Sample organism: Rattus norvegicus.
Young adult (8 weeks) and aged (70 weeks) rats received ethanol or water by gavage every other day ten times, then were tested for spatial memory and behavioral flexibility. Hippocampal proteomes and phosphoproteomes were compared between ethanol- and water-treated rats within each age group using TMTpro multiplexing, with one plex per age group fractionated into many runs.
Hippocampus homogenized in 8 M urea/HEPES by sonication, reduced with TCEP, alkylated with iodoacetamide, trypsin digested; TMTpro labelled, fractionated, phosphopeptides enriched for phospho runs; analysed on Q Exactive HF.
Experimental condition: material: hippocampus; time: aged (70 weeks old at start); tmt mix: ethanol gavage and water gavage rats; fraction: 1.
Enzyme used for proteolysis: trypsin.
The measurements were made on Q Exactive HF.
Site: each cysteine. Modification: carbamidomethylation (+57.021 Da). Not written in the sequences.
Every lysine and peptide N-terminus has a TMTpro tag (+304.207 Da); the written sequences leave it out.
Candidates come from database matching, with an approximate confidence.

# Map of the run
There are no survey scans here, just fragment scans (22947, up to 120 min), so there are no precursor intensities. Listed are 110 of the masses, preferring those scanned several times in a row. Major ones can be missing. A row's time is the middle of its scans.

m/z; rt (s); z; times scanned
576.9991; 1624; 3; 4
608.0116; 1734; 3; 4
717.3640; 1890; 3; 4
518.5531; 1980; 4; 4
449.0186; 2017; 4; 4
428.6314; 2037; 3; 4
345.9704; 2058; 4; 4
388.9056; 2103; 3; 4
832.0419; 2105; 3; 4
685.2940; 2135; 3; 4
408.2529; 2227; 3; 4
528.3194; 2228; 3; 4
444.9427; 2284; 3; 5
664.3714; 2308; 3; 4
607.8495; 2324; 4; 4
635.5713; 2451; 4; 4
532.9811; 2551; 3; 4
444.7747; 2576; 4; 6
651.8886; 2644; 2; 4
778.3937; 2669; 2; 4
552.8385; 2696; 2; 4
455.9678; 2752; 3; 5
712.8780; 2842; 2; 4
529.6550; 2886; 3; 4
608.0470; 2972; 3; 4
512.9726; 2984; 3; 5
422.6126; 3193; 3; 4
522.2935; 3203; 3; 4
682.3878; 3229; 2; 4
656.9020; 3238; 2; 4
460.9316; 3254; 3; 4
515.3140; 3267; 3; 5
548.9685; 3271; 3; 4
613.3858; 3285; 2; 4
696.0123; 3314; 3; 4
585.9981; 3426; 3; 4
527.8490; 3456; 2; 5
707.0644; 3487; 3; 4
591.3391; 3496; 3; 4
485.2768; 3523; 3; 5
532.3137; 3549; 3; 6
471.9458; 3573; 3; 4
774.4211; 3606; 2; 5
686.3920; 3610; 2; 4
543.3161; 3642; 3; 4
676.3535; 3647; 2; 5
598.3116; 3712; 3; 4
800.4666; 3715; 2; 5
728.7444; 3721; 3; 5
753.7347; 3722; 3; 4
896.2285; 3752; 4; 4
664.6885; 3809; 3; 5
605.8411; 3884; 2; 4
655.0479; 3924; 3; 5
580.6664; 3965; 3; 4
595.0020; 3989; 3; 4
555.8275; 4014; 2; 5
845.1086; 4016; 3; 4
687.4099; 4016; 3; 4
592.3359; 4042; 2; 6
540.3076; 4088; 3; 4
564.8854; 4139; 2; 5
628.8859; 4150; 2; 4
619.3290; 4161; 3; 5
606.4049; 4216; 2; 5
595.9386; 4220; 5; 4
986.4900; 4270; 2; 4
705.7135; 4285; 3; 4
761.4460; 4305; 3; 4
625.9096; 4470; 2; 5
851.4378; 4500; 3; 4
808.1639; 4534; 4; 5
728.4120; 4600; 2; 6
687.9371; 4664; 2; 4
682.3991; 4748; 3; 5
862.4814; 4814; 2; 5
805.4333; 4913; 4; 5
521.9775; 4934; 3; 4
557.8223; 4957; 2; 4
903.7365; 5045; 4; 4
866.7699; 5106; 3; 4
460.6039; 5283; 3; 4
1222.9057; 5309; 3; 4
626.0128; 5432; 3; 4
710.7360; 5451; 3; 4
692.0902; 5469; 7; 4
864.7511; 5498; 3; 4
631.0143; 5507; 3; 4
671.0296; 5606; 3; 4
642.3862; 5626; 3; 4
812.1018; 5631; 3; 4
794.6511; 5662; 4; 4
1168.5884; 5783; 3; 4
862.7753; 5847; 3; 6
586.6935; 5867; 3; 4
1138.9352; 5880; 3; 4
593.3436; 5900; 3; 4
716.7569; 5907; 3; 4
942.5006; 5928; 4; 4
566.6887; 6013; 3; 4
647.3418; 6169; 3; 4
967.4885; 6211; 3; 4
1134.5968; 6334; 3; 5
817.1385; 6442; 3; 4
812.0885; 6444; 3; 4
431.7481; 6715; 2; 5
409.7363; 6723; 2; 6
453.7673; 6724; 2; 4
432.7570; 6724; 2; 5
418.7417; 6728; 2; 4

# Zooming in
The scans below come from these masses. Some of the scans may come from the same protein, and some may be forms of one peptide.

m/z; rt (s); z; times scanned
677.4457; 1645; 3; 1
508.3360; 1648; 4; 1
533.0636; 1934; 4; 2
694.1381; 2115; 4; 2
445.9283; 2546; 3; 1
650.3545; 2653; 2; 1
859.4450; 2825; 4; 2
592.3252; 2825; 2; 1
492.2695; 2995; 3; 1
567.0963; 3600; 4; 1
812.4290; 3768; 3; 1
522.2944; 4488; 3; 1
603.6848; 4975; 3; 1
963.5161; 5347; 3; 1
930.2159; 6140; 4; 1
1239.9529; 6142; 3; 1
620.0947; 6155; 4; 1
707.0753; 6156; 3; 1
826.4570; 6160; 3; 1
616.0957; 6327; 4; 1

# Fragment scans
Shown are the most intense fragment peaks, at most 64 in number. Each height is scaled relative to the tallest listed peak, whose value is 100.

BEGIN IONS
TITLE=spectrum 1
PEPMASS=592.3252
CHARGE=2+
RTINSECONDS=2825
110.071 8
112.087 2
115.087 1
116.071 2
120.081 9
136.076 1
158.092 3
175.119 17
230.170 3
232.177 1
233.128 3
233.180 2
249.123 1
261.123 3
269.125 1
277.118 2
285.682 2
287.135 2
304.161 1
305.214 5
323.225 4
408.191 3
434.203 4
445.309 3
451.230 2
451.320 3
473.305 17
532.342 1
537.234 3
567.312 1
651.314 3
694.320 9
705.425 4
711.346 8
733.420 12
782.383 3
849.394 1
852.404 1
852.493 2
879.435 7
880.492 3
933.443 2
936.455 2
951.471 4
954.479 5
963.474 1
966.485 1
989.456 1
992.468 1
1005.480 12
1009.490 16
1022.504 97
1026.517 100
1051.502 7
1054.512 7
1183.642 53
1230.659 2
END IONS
Interpretation: PAPYFER
How sure: 99%
Fragment annotation:
| m/z | ion |
|---|---|
| 1183.642 | precursor |
| 175.119 | y1 |
| 473.305 | b2 |
| 733.420 | b4 |
| 120.081 | Imm-F |
| 694.320 | y5-NH3 |
| 711.346 | y5 |
| 305.214 | whole tag |
| 705.425 | a4 |
| 434.203 | y3-NH3 |
| 445.309 | a2 |
| 880.492 | b5 |
| 782.383 | y6 |
| 158.092 | y1-NH3 |
| 852.493 | a5 |
| 112.087 | Imm-R-NH3 |
| 287.135 | y2-NH3 |
| 451.230 | y3 |
| 304.161 | y2 |
| 136.076 | Imm-Y |

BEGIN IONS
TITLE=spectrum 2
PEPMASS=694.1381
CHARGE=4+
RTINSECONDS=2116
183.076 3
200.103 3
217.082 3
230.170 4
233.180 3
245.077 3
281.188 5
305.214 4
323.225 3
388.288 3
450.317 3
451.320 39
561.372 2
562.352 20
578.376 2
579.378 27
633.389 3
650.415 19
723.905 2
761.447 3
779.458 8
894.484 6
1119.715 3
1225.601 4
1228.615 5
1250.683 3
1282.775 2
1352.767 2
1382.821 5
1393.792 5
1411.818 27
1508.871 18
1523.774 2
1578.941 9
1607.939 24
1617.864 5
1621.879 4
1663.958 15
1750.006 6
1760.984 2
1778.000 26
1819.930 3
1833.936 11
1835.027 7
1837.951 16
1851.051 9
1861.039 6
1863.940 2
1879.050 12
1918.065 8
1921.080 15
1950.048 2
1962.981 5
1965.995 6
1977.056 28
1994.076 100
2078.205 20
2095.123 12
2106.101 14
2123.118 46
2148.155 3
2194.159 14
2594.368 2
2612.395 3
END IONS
Interpretation: RKPEYEPVGNTDEAQK
How sure: 99%
Fragment annotation:
| m/z | ion |
|---|---|
| 451.320 | y1 |
| 1977.056 | b12-H2O |
| 1411.818 | b6 |
| 579.378 | y2 |
| 1607.939 | b8 |
| 562.352 | y2-NH3 |
| 650.415 | y3 |
| 1508.871 | b7 |
| 2106.101 | b13-H2O |
| 779.458 | y4 |
| 894.484 | y5 |
| 305.214 | whole tag |
| 1119.715 | b4 |
| 633.389 | y3-NH3 |
| 761.447 | y4-H2O |
| 1282.775 | b5 |
| 1760.984 | b10-H2O |

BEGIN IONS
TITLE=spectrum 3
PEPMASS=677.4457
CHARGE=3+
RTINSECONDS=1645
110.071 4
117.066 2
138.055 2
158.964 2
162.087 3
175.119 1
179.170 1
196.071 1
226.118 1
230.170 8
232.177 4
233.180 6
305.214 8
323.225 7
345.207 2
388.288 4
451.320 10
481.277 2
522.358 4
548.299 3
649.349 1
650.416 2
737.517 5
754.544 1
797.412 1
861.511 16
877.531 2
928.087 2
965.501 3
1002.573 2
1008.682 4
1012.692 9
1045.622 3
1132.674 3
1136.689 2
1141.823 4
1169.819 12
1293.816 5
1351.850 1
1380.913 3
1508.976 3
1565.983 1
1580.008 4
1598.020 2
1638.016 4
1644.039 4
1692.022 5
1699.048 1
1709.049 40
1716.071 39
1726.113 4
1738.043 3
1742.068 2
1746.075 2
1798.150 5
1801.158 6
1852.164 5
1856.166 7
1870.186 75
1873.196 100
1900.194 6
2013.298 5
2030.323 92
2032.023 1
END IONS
Interpretation: KKPNQAK
How sure: 90%
Fragment annotation:
| m/z | ion |
|---|---|
| 2030.323 | precursor |
| 861.511 | y5 |
| 1169.819 | b2 |
| 451.320 | y1 |
| 305.214 | whole tag |
| 1293.816 | y6 |
| 737.517 | b1 |
| 1580.008 | b6 |
| 522.358 | y2 |
| 1141.823 | a2 |
| 1508.976 | b5 |
| 1380.913 | b4 |
| 650.416 | y3 |

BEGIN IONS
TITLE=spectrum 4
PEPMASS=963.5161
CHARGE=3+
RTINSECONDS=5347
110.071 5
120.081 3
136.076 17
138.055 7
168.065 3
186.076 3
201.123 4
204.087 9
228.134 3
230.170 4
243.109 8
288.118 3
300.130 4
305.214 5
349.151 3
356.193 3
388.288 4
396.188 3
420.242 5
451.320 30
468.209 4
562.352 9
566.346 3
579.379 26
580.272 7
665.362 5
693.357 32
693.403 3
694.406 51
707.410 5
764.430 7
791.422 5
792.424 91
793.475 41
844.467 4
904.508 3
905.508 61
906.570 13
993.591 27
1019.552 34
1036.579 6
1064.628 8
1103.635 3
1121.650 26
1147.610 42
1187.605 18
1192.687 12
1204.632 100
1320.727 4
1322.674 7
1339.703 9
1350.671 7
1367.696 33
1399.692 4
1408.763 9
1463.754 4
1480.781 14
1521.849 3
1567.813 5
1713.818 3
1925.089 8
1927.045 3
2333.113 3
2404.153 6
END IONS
Interpretation: DCLVLNQGYLSEAGASLVDQK
How sure: 99%
Fragment annotation:
| m/z | ion |
|---|---|
| 1204.632 | b8 |
| 792.424 | b4 |
| 905.508 | b5 |
| 694.406 | y3 |
| 1147.610 | b7 |
| 793.475 | y4 |
| 1019.552 | b6 |
| 1367.696 | b9 |
| 693.357 | b3 |
| 451.320 | y1 |
| 993.591 | y6 |
| 579.379 | y2 |
| 1121.650 | y8 |
| 1187.605 | b8-NH3 |
| 136.076 | Imm-Y |
| 1480.781 | b10 |
| 1192.687 | y9 |
| 1408.763 | y11 |
| 562.352 | y2-NH3 |
| 1339.703 | a9 |
| 1064.628 | y7 |
| 243.109 | int. NQ |
| 1350.671 | b9-NH3 |
| 764.430 | a4 |
| 580.272 | b2 |
| 420.242 | b1 |
| 305.214 | whole tag |
| 665.362 | a3 |
| 1567.813 | b11 |
| 300.130 | int. NQG |
| 201.123 | int. LS |
| 1463.754 | b10-NH3 |
| 1103.635 | y8-H2O |
| 1521.849 | y12 |
| 356.193 | int. LNQ |
| 288.118 | int. SEA |
| 228.134 | int. LN |
| 349.151 | int. QGY |

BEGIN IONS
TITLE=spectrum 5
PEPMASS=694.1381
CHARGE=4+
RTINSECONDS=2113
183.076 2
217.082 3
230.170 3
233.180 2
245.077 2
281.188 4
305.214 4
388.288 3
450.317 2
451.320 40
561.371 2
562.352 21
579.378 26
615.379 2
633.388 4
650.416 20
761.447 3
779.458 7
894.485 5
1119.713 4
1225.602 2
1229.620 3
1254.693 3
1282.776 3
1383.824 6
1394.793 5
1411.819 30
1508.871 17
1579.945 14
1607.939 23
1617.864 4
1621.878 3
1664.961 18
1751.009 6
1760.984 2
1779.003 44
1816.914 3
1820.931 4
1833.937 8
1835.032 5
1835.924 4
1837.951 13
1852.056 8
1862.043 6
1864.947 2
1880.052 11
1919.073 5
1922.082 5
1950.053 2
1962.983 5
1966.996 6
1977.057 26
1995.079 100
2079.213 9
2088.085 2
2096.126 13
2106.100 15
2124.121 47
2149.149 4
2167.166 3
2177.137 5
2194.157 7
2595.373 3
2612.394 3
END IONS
The same precursor as scan 2 and at about the same time. Shared peaks include scan 2's b6, b7, b8, y1, y2, y3, y4 and y5.
Interpretation: RKPEYEPVGNTDEAQK
How sure: 99%
Fragment annotation:
| m/z | ion |
|---|---|
| 1995.079 | b12 |
| 2124.121 | b13 |
| 1779.003 | b10 |
| 451.320 | y1 |
| 1411.819 | b6 |
| 579.378 | y2 |
| 1977.057 | b12-H2O |
| 1607.939 | b8 |
| 562.352 | y2-NH3 |
| 650.416 | y3 |
| 1664.961 | b9 |
| 1508.871 | b7 |
| 2106.100 | b13-H2O |
| 1579.945 | a8 |
| 2096.126 | a13 |
| 1880.052 | b11 |
| 1852.056 | a11 |
| 779.458 | y4 |
| 1862.043 | b11-H2O |
| 1751.009 | a10 |
| 1383.824 | a6 |
| 1394.793 | b6-NH3 |
| 894.485 | y5 |
| 2177.137 | b14-H2O |
| 1119.713 | b4 |
| 633.388 | y3-NH3 |
| 305.214 | whole tag |
| 217.082 | int. TD |
| 761.447 | y4-H2O |
| 1282.776 | b5 |
| 245.077 | int. DE |
| 561.371 | y2-H2O |
| 1760.984 | b10-H2O |

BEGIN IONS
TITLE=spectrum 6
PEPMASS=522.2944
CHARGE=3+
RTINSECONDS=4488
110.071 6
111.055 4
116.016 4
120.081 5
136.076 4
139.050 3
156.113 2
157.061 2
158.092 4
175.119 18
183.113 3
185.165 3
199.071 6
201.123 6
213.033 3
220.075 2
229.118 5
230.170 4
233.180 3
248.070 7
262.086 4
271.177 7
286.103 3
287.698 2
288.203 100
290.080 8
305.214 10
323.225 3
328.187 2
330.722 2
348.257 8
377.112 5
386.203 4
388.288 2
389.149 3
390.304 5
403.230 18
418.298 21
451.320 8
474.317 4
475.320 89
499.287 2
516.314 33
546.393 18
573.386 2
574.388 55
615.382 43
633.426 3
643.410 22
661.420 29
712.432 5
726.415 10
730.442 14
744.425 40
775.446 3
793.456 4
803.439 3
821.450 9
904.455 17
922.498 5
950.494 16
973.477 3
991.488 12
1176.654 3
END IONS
Interpretation: LGVSCEVIDLR
How sure: 99%
Fragment annotation:
| m/z | ion |
|---|---|
| 288.203 | y2 |
| 475.320 | b2 |
| 574.388 | b3 |
| 615.382 | y5 |
| 744.425 | y6 |
| 516.314 | y4 |
| 661.420 | b4 |
| 643.410 | b4-H2O |
| 418.298 | b1 |
| 175.119 | y1 |
| 403.230 | y3 |
| 546.393 | a3 |
| 904.455 | y7 |
| 950.494 | b6 |
| 991.488 | y8 |
| 726.415 | y6-H2O |
| 305.214 | whole tag |
| 821.450 | b5 |
| 290.080 | int. CE |
| 271.177 | y2-NH3 |
| 248.070 | int. SC |
| 201.123 | int. EV-CO |
| 390.304 | a1 |
| 229.118 | int. EV |
| 922.498 | a6 |
| 377.112 | int. SCE |
| 158.092 | y1-NH3 |
| 262.086 | int. CE-CO |
| 386.203 | y3-NH3 |
| 793.456 | a5 |
| 803.439 | b5-H2O |
| 633.426 | a4 |
| 389.149 | int. CEV |
| 973.477 | y8-H2O |
| 220.075 | int. SC-CO |
| 499.287 | y4-NH3 |
| 328.187 | int. VID |

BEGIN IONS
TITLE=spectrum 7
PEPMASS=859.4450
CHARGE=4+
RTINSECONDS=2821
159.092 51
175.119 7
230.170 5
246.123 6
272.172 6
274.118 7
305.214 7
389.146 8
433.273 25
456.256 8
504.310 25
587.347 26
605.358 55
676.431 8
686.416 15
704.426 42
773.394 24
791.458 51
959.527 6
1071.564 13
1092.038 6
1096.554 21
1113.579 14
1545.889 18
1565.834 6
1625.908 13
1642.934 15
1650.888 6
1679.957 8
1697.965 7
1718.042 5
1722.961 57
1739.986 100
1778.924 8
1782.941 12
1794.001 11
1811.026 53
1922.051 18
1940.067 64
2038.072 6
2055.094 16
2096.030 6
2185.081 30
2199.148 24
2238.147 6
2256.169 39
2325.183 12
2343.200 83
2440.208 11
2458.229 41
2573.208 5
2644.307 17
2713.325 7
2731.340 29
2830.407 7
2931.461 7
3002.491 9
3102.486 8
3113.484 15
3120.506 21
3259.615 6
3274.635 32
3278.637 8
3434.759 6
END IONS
Interpretation: QATVSWDSGGSDEAPPKPSRPGYPSPR
How sure: 99%
Fragment annotation:
| m/z | ion |
|---|---|
| 1739.986 | y13 |
| 2343.200 | y20 |
| 1940.067 | y15 |
| 1722.961 | y13-NH3 |
| 605.358 | b3 |
| 1811.026 | y14 |
| 791.458 | b5 |
| 159.092 | Imm-W |
| 704.426 | b4 |
| 2458.229 | y21 |
| 2256.169 | y19 |
| 2731.340 | y23 |
| 587.347 | b3-H2O |
| 504.310 | b2 |
| 433.273 | b1 |
| 773.394 | y7 |
| 2199.148 | y18 |
| 1096.554 | y10-NH3 |
| 1922.051 | y15-H2O |
| 1545.889 | y11 |
| 2644.307 | y22 |
| 2055.094 | y16 |
| 686.416 | b4-H2O |
| 1642.934 | y12 |
| 1113.579 | y10 |
| 1625.908 | y12-NH3 |
| 1071.564 | y17(2+) |
| 2325.183 | y20-H2O |
| 2440.208 | y21-H2O |
| 1794.001 | y14-NH3 |
| 3002.491 | y26 |
| 389.146 | int. SWD |
| 456.256 | y4 |
| 676.431 | a4 |
| 2830.407 | y24 |
| 2931.461 | y25 |
| 274.118 | int. SW |
| 175.119 | y1 |
| 305.214 | whole tag |
| 2713.325 | y23-H2O |
| 272.172 | y2 |
| 2238.147 | y19-H2O |
| 3434.759 | precursor |
| 246.123 | int. SW-CO |
| 959.527 | b6-H2O |
| 2038.072 | y16-NH3 |

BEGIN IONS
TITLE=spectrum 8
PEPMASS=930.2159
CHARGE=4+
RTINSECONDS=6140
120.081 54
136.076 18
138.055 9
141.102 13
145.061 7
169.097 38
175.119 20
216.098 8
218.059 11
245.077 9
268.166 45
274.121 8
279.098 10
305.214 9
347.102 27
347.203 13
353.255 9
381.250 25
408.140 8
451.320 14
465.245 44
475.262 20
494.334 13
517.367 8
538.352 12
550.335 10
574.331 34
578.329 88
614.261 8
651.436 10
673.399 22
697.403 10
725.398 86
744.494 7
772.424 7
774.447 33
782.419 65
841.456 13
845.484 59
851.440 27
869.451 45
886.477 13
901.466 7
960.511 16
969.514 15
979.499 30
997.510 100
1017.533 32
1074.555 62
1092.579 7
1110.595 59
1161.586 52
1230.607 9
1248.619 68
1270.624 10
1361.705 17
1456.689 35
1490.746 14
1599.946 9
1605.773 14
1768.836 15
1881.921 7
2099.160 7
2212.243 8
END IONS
Interpretation: CLFGSQICGEPAVLLYDELSSGGDATVVQTAR
How sure: 99%
Fragment annotation:
| m/z | ion |
|---|---|
| 997.510 | b6 |
| 578.329 | b2 |
| 725.398 | b3 |
| 1248.619 | y13 |
| 782.419 | b4 |
| 1074.555 | y11 |
| 845.484 | y8 |
| 1110.595 | b7 |
| 120.081 | Imm-F |
| 1161.586 | y12 |
| 268.166 | int. PAV |
| 869.451 | b5 |
| 465.245 | b1 |
| 169.097 | int. PA |
| 1456.689 | b10 |
| 574.331 | y5 |
| 774.447 | y7 |
| 1017.533 | y10 |
| 979.499 | b6-H2O |
| 347.102 | int. CGE |
| 851.440 | b5-H2O |
| 381.250 | int. PAVL |
| 673.399 | y6 |
| 475.262 | y4 |
| 175.119 | y1 |
| 136.076 | Imm-Y |
| 1361.705 | y14 |
| 960.511 | y9 |
| 1768.836 | y17 |
| 969.514 | a6 |
| 1605.773 | y16 |
| 1490.746 | y15 |
| 841.456 | a5 |
| 347.203 | y3 |
| 141.102 | int. PA-CO |
| 494.334 | int. PAVLL |
| 218.059 | int. CG |
| 279.098 | int. YD |
| 697.403 | a3 |
| 550.335 | a2 |
| 1270.624 | b8 |
| 245.077 | int. DE |
| 1230.607 | y13-H2O |
| 305.214 | whole tag |
| 274.121 | int. IC |
| 216.098 | int. SQ |
| 408.140 | int. YDE |
| 145.061 | int. GS |
| 1881.921 | y18 |
| 1092.579 | b7-H2O |

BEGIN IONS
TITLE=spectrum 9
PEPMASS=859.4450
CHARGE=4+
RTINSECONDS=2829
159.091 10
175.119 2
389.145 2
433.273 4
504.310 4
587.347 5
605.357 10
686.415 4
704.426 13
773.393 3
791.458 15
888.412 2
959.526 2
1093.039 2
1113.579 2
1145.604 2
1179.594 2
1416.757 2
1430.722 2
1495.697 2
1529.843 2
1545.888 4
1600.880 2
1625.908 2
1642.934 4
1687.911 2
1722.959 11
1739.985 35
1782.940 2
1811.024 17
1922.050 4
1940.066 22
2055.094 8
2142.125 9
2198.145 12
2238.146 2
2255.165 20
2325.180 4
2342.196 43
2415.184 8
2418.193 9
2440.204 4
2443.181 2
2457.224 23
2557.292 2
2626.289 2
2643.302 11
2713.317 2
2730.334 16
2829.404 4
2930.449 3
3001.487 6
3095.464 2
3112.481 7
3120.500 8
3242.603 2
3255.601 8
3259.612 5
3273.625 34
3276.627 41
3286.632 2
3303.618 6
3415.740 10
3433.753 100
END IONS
Same precursor as scan 7 and at about the same time. Shared peaks include scan 7's y7, y10, y11, y12, y13, y14, y15 and y16.
Interpretation: QATVSWDSGGSDEAPPKPSRPGYPSPR
How sure: 99%
Fragment annotation:
| m/z | ion |
|---|---|
| 1739.985 | y13 |
| 1940.066 | y15 |
| 1811.024 | y14 |
| 791.458 | b5 |
| 704.426 | b4 |
| 1722.959 | y13-NH3 |
| 159.091 | Imm-W |
| 605.357 | b3 |
| 2142.125 | y17 |
| 2055.094 | y16 |
| 587.347 | b3-H2O |
| 2325.180 | y20-H2O |
| 2440.204 | y21-H2O |
| 1545.888 | y11 |
| 433.273 | b1 |
| 1922.050 | y15-H2O |
| 686.415 | b4-H2O |
| 504.310 | b2 |
| 1642.934 | y12 |
| 773.393 | y7 |
| 389.145 | int. SWD |
| 959.526 | b6-H2O |
| 2238.146 | y19-H2O |
| 2626.289 | y22-H2O |
| 2713.317 | y23-H2O |
| 1625.908 | y12-NH3 |
| 1179.594 | b8 |
| 175.119 | y1 |
| 1495.697 | b12 |
| 1113.579 | y10 |

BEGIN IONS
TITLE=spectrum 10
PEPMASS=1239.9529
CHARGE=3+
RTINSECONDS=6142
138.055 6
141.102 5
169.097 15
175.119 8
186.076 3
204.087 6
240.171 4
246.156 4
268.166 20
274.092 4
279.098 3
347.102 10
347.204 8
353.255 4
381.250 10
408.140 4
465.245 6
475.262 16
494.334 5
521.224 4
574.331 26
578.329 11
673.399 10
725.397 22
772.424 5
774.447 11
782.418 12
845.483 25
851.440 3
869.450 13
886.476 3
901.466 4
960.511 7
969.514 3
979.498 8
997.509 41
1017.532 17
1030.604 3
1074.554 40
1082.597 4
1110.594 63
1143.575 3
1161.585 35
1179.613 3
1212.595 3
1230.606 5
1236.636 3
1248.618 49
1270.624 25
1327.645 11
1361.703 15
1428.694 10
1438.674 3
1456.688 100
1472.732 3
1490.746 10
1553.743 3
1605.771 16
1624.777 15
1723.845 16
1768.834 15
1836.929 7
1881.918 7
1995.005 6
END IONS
Same neutral mass as scan 8, at another charge and at about the same time. The peaks in common include scan 8's y11, y12, y13, y14, y15, y16, y17 and y18.
Interpretation: CLFGSQICGEPAVLLYDELSSGGDATVVQTAR
How sure: 99%
Fragment annotation:
| m/z | ion |
|---|---|
| 1456.688 | b10 |
| 1110.594 | b7 |
| 1248.618 | y13 |
| 997.509 | b6 |
| 1074.554 | y11 |
| 1161.585 | y12 |
| 574.331 | y5 |
| 1270.624 | b8 |
| 845.483 | y8 |
| 725.397 | b3 |
| 268.166 | int. PAV |
| 1017.532 | y10 |
| 1605.771 | y16 |
| 1723.845 | b13 |
| 475.262 | y4 |
| 169.097 | int. PA |
| 1768.834 | y17 |
| 1624.777 | b12 |
| 1361.703 | y14 |
| 869.450 | b5 |
| 782.418 | b4 |
| 1327.645 | b9 |
| 774.447 | y7 |
| 578.329 | b2 |
| 673.399 | y6 |
| 347.102 | int. CGE |
| 381.250 | int. PAVL |
| 1428.694 | a10 |
| 1490.746 | y15 |
| 979.498 | b6-H2O |
| 175.119 | y1 |
| 347.204 | y3 |
| 1881.918 | y18 |
| 960.511 | y9 |
| 1836.929 | b14 |
| 465.245 | b1 |
| 1995.005 | y19 |
| 494.334 | int. PAVLL |
| 141.102 | int. PA-CO |
| 1230.606 | y13-H2O |
| 408.140 | int. YDE |
| 521.224 | int. LYDE |
| 1082.597 | a7 |
| 246.156 | y2 |
| 969.514 | a6 |
| 851.440 | b5-H2O |
| 1553.743 | b11 |
| 279.098 | int. YD |
| 1438.674 | b10-H2O |
| 1472.732 | y15-H2O |
| 1143.575 | y12-H2O |

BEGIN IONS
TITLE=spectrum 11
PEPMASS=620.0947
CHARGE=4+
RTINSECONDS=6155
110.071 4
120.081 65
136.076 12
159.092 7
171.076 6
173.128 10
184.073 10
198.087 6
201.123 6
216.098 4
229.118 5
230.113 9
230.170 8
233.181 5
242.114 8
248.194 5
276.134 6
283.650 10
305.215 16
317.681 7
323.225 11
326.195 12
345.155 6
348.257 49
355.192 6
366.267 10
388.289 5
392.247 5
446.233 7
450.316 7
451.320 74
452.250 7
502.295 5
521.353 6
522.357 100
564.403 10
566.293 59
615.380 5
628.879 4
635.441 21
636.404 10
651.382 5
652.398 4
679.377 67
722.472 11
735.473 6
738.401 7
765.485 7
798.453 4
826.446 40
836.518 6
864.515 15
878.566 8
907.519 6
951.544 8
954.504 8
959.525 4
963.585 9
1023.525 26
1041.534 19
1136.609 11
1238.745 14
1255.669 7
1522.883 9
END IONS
Interpretation: M[Oxidation]NLFQSITSALDNSLAK
How sure: 99%
Fragment annotation:
| m/z | ion |
|---|---|
| 522.357 | y2 |
| 451.320 | y1 |
| 679.377 | b3 |
| 120.081 | Imm-F |
| 566.293 | b2 |
| 826.446 | b4 |
| 1023.525 | b6-H2O |
| 635.441 | y3 |
| 1041.534 | b6 |
| 305.215 | whole tag |
| 722.472 | y4 |
| 1136.609 | b7-H2O |
| 173.128 | int. SI-CO |
| 951.544 | y6 |
| 954.504 | b5 |
| 452.250 | b1 |
| 1255.669 | b8 |
| 276.134 | int. FQ |
| 201.123 | int. SI |
| 836.518 | y5 |
| 198.087 | int. QS-H2O |
| 615.380 | b3-CH4SO |
| 502.295 | b2-CH4SO |
| 651.382 | a3 |
| 229.118 | int. LD |
| 216.098 | int. QS |
| 798.453 | a4 |
Probably co-isolated: FALVEVIAM[Oxidation]IK (3+, m/z 620.05): y2 564.403, b3 636.404, b4 735.473, b5 864.515, b6 963.585

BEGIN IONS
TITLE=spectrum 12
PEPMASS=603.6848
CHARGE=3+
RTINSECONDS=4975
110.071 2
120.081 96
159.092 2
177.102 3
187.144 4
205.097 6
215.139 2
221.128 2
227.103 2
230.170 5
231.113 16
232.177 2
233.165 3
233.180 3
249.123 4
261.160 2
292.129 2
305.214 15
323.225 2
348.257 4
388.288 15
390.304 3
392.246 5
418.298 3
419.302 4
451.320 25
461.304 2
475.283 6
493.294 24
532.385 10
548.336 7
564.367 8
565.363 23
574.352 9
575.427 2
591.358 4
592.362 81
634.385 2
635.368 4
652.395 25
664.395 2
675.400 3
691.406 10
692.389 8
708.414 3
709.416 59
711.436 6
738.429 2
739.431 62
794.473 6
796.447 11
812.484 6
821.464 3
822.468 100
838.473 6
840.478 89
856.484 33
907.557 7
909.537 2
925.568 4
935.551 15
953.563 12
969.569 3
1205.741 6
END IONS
Interpretation: STVFTIFGSNK
How sure: 99%
Fragment annotation:
| m/z | ion |
|---|---|
| 822.468 | b5-H2O |
| 120.081 | Imm-F |
| 840.478 | b5 |
| 592.362 | b3 |
| 739.431 | b4 |
| 709.416 | y4 |
| 856.484 | y5 |
| 451.320 | y1 |
| 652.395 | y3 |
| 493.294 | b2 |
| 565.363 | y2 |
| 231.113 | int. FT-H2O |
| 935.551 | b6-H2O |
| 305.214 | whole tag |
| 953.563 | b6 |
| 691.406 | y4-H2O |
| 574.352 | b3-H2O |
| 564.367 | a3 |
| 692.389 | y4-NH3 |
| 548.336 | y2-NH3 |
| 838.473 | y5-H2O |
| 205.097 | int. FG |
| 812.484 | a5 |
| 475.283 | b2-H2O |
| 711.436 | a4 |
| 392.246 | b1 |
| 187.144 | int. TI-CO |
| 635.368 | y3-NH3 |
| 249.123 | int. FT |
| 925.568 | a6 |
| 233.165 | int. IF-CO |
| 177.102 | int. FG-CO |
| 969.569 | y6 |
| 221.128 | int. FT-CO |
| 634.385 | y3-H2O |
| 215.139 | int. TI |
| 292.129 | int. FGS |
| 261.160 | int. IF |

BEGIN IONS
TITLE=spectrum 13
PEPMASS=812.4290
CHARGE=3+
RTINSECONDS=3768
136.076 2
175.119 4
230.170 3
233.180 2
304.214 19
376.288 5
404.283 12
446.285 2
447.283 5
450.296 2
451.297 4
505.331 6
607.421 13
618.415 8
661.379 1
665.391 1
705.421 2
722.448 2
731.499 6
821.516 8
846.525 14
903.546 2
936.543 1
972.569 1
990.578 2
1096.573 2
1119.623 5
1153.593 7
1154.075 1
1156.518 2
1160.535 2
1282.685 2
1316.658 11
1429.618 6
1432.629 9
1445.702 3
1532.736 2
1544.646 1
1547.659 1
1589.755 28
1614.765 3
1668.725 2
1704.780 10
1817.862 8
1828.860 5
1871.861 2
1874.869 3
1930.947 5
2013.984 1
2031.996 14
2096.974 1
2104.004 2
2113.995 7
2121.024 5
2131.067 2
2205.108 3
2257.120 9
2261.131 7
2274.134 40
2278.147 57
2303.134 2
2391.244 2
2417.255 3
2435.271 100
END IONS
Interpretation: VTLLDGSEYGCDVDKR
How sure: 99%
Fragment annotation:
| m/z | ion |
|---|---|
| 2435.271 | precursor |
| 1589.755 | y11 |
| 304.214 | y2(2+) |
| 2031.996 | y15 |
| 846.525 | b5 |
| 607.421 | y2 |
| 404.283 | b1 |
| 1316.658 | y8 |
| 1704.780 | y12 |
| 1817.862 | y13 |
| 618.415 | b3 |
| 821.516 | y4 |
| 1153.593 | y7 |
| 731.499 | b4 |
| 505.331 | b2 |
| 1119.623 | b8 |
| 1930.947 | y14 |
| 376.288 | a1 |
| 1828.860 | b14 |
| 175.119 | y1 |
| 1445.702 | y9 |
| 1614.765 | b12 |
| 990.578 | b7 |
| 722.448 | y3 |
| 1532.736 | y10 |
| 903.546 | b6 |
| 1096.573 | y6 |
| 705.421 | y3-NH3 |
| 136.076 | Imm-Y |
| 1282.685 | b9 |
| 972.569 | b7-H2O |
| 2013.984 | y15-H2O |
| 936.543 | y5 |

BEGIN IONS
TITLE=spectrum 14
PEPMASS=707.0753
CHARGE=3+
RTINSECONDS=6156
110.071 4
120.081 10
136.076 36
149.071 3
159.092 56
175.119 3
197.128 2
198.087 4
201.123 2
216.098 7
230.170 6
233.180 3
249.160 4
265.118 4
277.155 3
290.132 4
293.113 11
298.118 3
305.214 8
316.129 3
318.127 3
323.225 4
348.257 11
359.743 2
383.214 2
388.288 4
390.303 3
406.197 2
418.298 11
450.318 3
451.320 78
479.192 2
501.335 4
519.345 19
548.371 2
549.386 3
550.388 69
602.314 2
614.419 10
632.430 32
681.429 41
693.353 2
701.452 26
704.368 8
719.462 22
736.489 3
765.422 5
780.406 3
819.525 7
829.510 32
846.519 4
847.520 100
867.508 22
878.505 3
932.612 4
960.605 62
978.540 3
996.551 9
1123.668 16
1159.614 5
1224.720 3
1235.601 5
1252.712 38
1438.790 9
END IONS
Interpretation: LTLSQIYEWMVK
How sure: 99%
Fragment annotation:
| m/z | ion |
|---|---|
| 847.520 | b5 |
| 451.320 | y1 |
| 550.388 | y2 |
| 960.605 | b6 |
| 159.092 | Imm-W |
| 681.429 | y3 |
| 1252.712 | b8 |
| 136.076 | Imm-Y |
| 632.430 | b3 |
| 829.510 | b5-H2O |
| 701.452 | b4-H2O |
| 867.508 | y4 |
| 719.462 | b4 |
| 519.345 | b2 |
| 1123.668 | b7 |
| 418.298 | b1 |
| 293.113 | int. YE |
| 614.419 | b3-H2O |
| 1438.790 | b9 |
| 996.551 | y5 |
| 305.214 | whole tag |
| 819.525 | a5 |
| 216.098 | int. SQ |
| 1159.614 | y6 |
| 290.132 | int. WM-CO |
| 501.335 | b2-H2O |
| 249.160 | int. IY-CO |
| 932.612 | a6 |
| 265.118 | int. YE-CO |
| 198.087 | int. SQ-H2O |
| 1224.720 | a8 |
| 277.155 | int. IY |
| 978.540 | y5-H2O |
| 316.129 | int. EW |
| 298.118 | int. EW-H2O |
| 318.127 | int. WM |
| 390.303 | a1 |
| 406.197 | int. IYE |
| 479.192 | int. YEW |
| 201.123 | int. LS |

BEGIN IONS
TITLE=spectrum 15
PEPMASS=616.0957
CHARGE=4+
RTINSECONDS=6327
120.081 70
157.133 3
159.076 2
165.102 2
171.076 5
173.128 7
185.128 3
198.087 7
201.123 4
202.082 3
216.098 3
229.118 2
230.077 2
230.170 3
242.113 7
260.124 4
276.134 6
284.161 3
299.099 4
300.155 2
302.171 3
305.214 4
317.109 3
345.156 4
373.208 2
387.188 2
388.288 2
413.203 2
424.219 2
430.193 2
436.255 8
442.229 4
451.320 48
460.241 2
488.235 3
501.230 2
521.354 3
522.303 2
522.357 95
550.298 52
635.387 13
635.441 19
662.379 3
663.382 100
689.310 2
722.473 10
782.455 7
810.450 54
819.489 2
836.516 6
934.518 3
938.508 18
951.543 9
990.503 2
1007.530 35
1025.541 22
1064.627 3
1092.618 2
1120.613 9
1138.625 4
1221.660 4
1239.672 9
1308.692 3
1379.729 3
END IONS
Compared with scan 11, the neutral mass is about 16.00 Da lighter. Shared peaks include that scan's y1, y2, y3, y4, y5 and y6. Shifted by that mass: scan 11's b1 to 436.255, b2 to 550.298, b3 to 663.382, b4 to 810.450, b5 to 938.508.
Interpretation: MNLFQSITSALDNSLAK
How sure: 99%
Fragment annotation:
| m/z | ion |
|---|---|
| 663.382 | b3 |
| 522.357 | y2 |
| 120.081 | Imm-F |
| 810.450 | b4 |
| 550.298 | b2 |
| 451.320 | y1 |
| 1007.530 | b6-H2O |
| 1025.541 | b6 |
| 635.441 | y3 |
| 938.508 | b5 |
| 635.387 | a3 |
| 722.473 | y4 |
| 1120.613 | b7-H2O |
| 1239.672 | b8 |
| 951.543 | y6 |
| 436.255 | b1 |
| 782.455 | a4 |
| 198.087 | int. QS-H2O |
| 173.128 | int. SI-CO |
| 242.113 | int. TSA-H2O |
| 276.134 | int. FQ |
| 836.516 | y5 |
| 1138.625 | b7 |
| 305.214 | whole tag |
| 201.123 | int. SI |
| 260.124 | int. TSA |
| 1221.660 | b8-H2O |
| 299.099 | int. DNS-H2O |
| 934.518 | y6-NH3 |
| 1064.627 | y7 |
| 1379.729 | b10-H2O |
| 157.133 | int. AL-CO |
| 202.082 | int. NS |
| 284.161 | int. SIT-H2O |
| 302.171 | int. SIT |
| 662.379 | y10(2+) |
| 185.128 | int. AL |
| 317.109 | int. DNS |
| 216.098 | int. QS |
| 1308.692 | b9-H2O |
| 819.489 | y5-NH3 |
| 230.077 | int. DN |
| 387.188 | int. SALD |
| 300.155 | int. ALD |
| 522.303 | a2 |
| 373.208 | int. ITSA |
| 430.193 | int. LDNS |
| 159.076 | int. SA |
| 229.118 | int. LD |

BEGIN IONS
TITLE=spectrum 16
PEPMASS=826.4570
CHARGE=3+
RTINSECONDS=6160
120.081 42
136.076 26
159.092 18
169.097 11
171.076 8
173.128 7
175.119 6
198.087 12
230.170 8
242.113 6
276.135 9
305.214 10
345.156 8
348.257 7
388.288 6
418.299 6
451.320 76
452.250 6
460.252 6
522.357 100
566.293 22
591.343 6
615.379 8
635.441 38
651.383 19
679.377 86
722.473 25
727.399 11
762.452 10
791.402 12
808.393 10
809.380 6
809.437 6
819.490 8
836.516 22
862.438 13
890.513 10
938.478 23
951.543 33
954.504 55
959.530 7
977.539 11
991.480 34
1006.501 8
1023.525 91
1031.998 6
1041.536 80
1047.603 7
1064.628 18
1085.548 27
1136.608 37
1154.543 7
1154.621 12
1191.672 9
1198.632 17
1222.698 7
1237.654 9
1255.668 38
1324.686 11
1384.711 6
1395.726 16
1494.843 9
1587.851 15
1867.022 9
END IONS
The same neutral mass as scan 11, in a different charge state and at about the same time. Recurring here: scan 11's b6, b8, y1, y2, y3, y4, y5 and y6.
Interpretation: M[Oxidation]NLFQSITSALDNSLAK
How sure: 99%
Fragment annotation:
| m/z | ion |
|---|---|
| 522.357 | y2 |
| 1023.525 | b6-H2O |
| 679.377 | b3 |
| 1041.536 | b6 |
| 451.320 | y1 |
| 954.504 | b5 |
| 120.081 | Imm-F |
| 635.441 | y3 |
| 1255.668 | b8 |
| 1136.608 | b7-H2O |
| 951.543 | y6 |
| 722.473 | y4 |
| 566.293 | b2 |
| 836.516 | y5 |
| 651.383 | a3 |
| 1064.628 | y7 |
| 1395.726 | b10-H2O |
| 1154.621 | b7 |
| 977.539 | b6-CH4SO |
| 1324.686 | b9-H2O |
| 305.214 | whole tag |
| 762.452 | b4-CH4SO |
| 1191.672 | b8-CH4SO |
| 1237.654 | b8-H2O |
| 276.135 | int. FQ |
| 615.379 | b3-CH4SO |
| 819.490 | y5-NH3 |
| 1047.603 | y7-NH3 |
| 1222.698 | y9 |
| 452.250 | b1 |

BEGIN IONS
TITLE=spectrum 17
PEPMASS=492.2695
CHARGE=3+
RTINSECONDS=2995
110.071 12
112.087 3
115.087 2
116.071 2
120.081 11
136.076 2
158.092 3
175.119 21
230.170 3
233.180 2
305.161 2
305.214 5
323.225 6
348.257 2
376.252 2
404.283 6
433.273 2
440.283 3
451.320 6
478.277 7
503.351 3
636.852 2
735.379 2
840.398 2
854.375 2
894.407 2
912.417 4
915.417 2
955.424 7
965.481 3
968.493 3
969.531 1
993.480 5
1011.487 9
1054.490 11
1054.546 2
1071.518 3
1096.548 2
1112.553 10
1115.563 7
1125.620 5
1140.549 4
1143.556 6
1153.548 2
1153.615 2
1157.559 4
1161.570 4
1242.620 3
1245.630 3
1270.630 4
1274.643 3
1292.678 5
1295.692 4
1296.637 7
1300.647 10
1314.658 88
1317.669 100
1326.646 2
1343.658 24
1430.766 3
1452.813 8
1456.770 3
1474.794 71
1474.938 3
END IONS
Interpretation: VVTNQEGVFR with a sodium ion in place of a proton (+21.982 Da) (unlocalised)
How sure: 40%
Fragment annotation:
| m/z | ion |
|---|---|
| 1474.794 | precursor |
| 175.119 | y1 |
| 1054.490 | y9-NH3 |
| 120.081 | Imm-F |
| 955.424 | y8-NH3 |
| 478.277 | y4 |
| 404.283 | b1 |
| 1125.620 | a8 |
| 305.214 | whole tag |
| 112.087 | Imm-R-NH3 |
| 158.092 | y1-NH3 |
| 1071.518 | y9 |
| 503.351 | b2 |
| 854.375 | y7-NH3 |
| 305.161 | y2-NH3 |
| 1054.546 | b7 |
| 1153.615 | b8 |

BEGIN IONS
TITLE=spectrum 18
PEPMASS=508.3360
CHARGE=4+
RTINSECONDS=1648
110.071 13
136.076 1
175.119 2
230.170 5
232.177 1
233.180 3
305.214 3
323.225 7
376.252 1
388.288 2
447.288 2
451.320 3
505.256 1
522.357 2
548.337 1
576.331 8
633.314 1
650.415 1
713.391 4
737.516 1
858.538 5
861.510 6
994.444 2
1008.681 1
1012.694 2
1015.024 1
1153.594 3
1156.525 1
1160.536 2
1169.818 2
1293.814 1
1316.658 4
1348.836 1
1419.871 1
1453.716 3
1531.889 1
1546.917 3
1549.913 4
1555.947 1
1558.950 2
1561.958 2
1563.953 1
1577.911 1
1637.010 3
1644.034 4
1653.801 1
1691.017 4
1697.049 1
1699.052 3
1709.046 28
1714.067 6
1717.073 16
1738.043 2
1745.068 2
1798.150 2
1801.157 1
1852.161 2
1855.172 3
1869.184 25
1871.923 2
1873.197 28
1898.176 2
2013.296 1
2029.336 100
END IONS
The same neutral mass as scan 3, at another charge and at about the same time. The peaks in common include that scan's b1, b2, y1, y2, y3, y5 and y6.
Interpretation: KKPNQAK
How sure: 90%
Fragment annotation:
| m/z | ion |
|---|---|
| 861.510 | y5 |
| 305.214 | whole tag |
| 451.320 | y1 |
| 1169.818 | b2 |
| 522.357 | y2 |
| 650.415 | y3 |
| 737.516 | b1 |
| 1293.814 | y6 |

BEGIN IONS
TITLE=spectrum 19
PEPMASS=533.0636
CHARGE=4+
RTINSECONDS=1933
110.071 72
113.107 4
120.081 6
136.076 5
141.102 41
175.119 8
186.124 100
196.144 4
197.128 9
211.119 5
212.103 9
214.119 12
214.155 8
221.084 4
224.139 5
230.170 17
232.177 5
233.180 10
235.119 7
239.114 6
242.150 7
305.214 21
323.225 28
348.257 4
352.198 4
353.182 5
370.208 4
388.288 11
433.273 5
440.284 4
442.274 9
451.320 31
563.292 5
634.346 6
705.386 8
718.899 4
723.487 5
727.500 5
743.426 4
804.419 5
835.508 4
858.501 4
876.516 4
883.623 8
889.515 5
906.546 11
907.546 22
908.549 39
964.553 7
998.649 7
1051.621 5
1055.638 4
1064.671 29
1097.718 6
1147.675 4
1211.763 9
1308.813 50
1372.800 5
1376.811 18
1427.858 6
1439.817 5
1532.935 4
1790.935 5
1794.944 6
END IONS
Interpretation: no peptide assigned

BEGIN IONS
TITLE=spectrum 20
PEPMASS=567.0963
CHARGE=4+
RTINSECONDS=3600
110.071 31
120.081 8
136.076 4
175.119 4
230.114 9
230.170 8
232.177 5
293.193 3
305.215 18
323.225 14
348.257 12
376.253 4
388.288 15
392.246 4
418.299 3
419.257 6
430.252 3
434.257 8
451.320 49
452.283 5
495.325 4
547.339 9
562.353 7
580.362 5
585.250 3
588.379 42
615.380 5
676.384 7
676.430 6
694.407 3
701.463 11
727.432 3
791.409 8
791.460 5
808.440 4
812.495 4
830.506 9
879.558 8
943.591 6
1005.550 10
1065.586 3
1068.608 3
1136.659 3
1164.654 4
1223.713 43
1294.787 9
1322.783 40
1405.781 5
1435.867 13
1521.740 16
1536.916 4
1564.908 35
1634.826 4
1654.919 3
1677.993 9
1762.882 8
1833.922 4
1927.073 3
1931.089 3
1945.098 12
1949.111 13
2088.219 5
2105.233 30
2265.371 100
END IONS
Interpretation: ELEDKVIELHK
How sure: 99%
Fragment annotation:
| m/z | ion |
|---|---|
| 2265.371 | precursor |
| 451.320 | y1 |
| 1223.713 | b5 |
| 588.379 | y2 |
| 1322.783 | b6 |
| 1564.908 | b8 |
| 110.071 | Imm-H |
| 305.215 | whole tag |
| 1435.867 | b7 |
| 701.463 | y3 |
| 547.339 | b2 |
| 1294.787 | a6 |
| 830.506 | y4 |
| 1677.993 | b9 |
| 434.257 | b1 |
| 791.409 | b4 |
| 676.384 | b3 |
| 943.591 | y5 |
| 812.495 | y4-H2O |
| 1536.916 | a8 |

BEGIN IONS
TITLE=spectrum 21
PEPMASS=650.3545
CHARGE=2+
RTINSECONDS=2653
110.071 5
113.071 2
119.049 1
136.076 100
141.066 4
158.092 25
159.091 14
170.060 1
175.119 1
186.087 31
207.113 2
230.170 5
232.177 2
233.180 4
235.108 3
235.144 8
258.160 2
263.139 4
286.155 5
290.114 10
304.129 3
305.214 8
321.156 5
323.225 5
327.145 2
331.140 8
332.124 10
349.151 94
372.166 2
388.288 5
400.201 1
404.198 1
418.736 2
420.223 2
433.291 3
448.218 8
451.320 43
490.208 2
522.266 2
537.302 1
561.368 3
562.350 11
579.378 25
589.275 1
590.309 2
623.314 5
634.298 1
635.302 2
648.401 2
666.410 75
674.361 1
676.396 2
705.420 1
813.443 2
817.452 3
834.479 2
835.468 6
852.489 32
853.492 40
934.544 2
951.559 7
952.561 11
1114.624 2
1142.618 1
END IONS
Interpretation: not identified

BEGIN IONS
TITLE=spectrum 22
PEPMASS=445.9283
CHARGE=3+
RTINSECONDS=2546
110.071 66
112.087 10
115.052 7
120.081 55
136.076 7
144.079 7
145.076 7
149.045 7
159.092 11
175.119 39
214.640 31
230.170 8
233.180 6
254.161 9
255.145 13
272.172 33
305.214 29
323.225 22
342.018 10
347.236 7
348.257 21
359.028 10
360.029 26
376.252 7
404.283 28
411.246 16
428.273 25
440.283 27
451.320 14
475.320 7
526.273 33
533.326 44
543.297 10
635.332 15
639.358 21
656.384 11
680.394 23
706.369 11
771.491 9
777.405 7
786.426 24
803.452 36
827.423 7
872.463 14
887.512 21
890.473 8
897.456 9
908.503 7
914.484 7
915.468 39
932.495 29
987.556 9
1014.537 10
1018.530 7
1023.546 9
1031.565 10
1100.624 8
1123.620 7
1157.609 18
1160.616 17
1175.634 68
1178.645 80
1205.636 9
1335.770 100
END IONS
Interpretation: VEFIDRPR
How sure: 99%
Fragment annotation:
| m/z | ion |
|---|---|
| 1335.770 | precursor |
| 120.081 | Imm-F |
| 533.326 | b2 |
| 915.468 | y7-NH3 |
| 175.119 | y1 |
| 803.452 | y6 |
| 272.172 | y2 |
| 526.273 | y4-NH3 |
| 214.640 | y3(2+) |
| 932.495 | y7 |
| 305.214 | whole tag |
| 404.283 | b1 |
| 428.273 | y3 |
| 786.426 | y6-NH3 |
| 680.394 | b3 |
| 639.358 | y5-NH3 |
| 411.246 | y3-NH3 |
| 255.145 | y2-NH3 |
| 656.384 | y5 |
| 543.297 | y4 |
| 112.087 | Imm-R-NH3 |
| 254.161 | y2-H2O |
| 914.484 | y7-H2O |
| 908.503 | b5 |

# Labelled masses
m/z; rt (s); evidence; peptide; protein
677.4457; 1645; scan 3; KKPNQAK; Arfgap3
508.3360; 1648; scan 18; KKPNQAK; Arfgap3
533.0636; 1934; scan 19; unknown; -
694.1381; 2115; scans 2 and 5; RKPEYEPVGNTDEAQK; Arfgap3
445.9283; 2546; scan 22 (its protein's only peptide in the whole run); VEFIDRPR; Btbd2 (rests on one peptide)
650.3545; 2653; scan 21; unknown; -
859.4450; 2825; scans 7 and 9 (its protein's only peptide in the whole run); QATVSWDSGGSDEAPPKPSRPGYPSPR; Ptk2 (rests on one peptide)
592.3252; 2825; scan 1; PAPYFER; Epb41l3
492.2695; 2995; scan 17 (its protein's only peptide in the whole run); VVTNQEGVFR and a sodium ion in place of a proton (+21.982 Da), position not fixed by the fragments (only a guess); Sacm1l, if the peptide is right (rests on one peptide)
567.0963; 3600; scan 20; ELEDKVIELHK; Epb41l3
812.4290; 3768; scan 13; VTLLDGSEYGCDVDKR; Epb41l3
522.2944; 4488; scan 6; LGVSCEVIDLR; Bckdhb
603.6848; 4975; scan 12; STVFTIFGSNK; Sorl1
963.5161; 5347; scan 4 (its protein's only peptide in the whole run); DCLVLNQGYLSEAGASLVDQK; Pi4k2a (rests on one peptide)
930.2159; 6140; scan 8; CLFGSQICGEPAVLLYDELSSGGDATVVQTAR; Sorl1
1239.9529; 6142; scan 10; CLFGSQICGEPAVLLYDELSSGGDATVVQTAR; Sorl1
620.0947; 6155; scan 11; M[Oxidation]NLFQSITSALDNSLAK; Bckdhb
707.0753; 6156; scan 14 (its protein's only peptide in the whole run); LTLSQIYEWMVK; Foxo1 (rests on one peptide)
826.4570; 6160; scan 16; M[Oxidation]NLFQSITSALDNSLAK; Bckdhb
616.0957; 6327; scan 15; MNLFQSITSALDNSLAK; Bckdhb

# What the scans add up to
- Scans 1, 13 and 20: 3 peptides of Erythrocyte membrane protein band 4.1-like 3 (Epb41l3, A6KF70). These scans cover residues 117-132, 265-275 and 429-435 of its 1105 residues.
- Scans 2, 3, 5 and 18: 2 peptides of ADP-ribosylation factor GTPase-activating protein 3 (Arfgap3, Q4KLN7). These scans cover residues 217-223 and 413-428 of its 525 residues.
- Scans 6, 11, 15 and 16: 2 peptides of 2-oxoisovalerate dehydrogenase subunit beta, mitochondrial (Bckdhb, P35738). These scans cover residues 69-85 and 293-303 of its 390 residues.
- Scans 8, 10 and 12: 2 peptides of Sortilin-related receptor (Sorl1, P0DSP1). These scans cover residues 594-604 and 2102-2133 of its 2215 residues.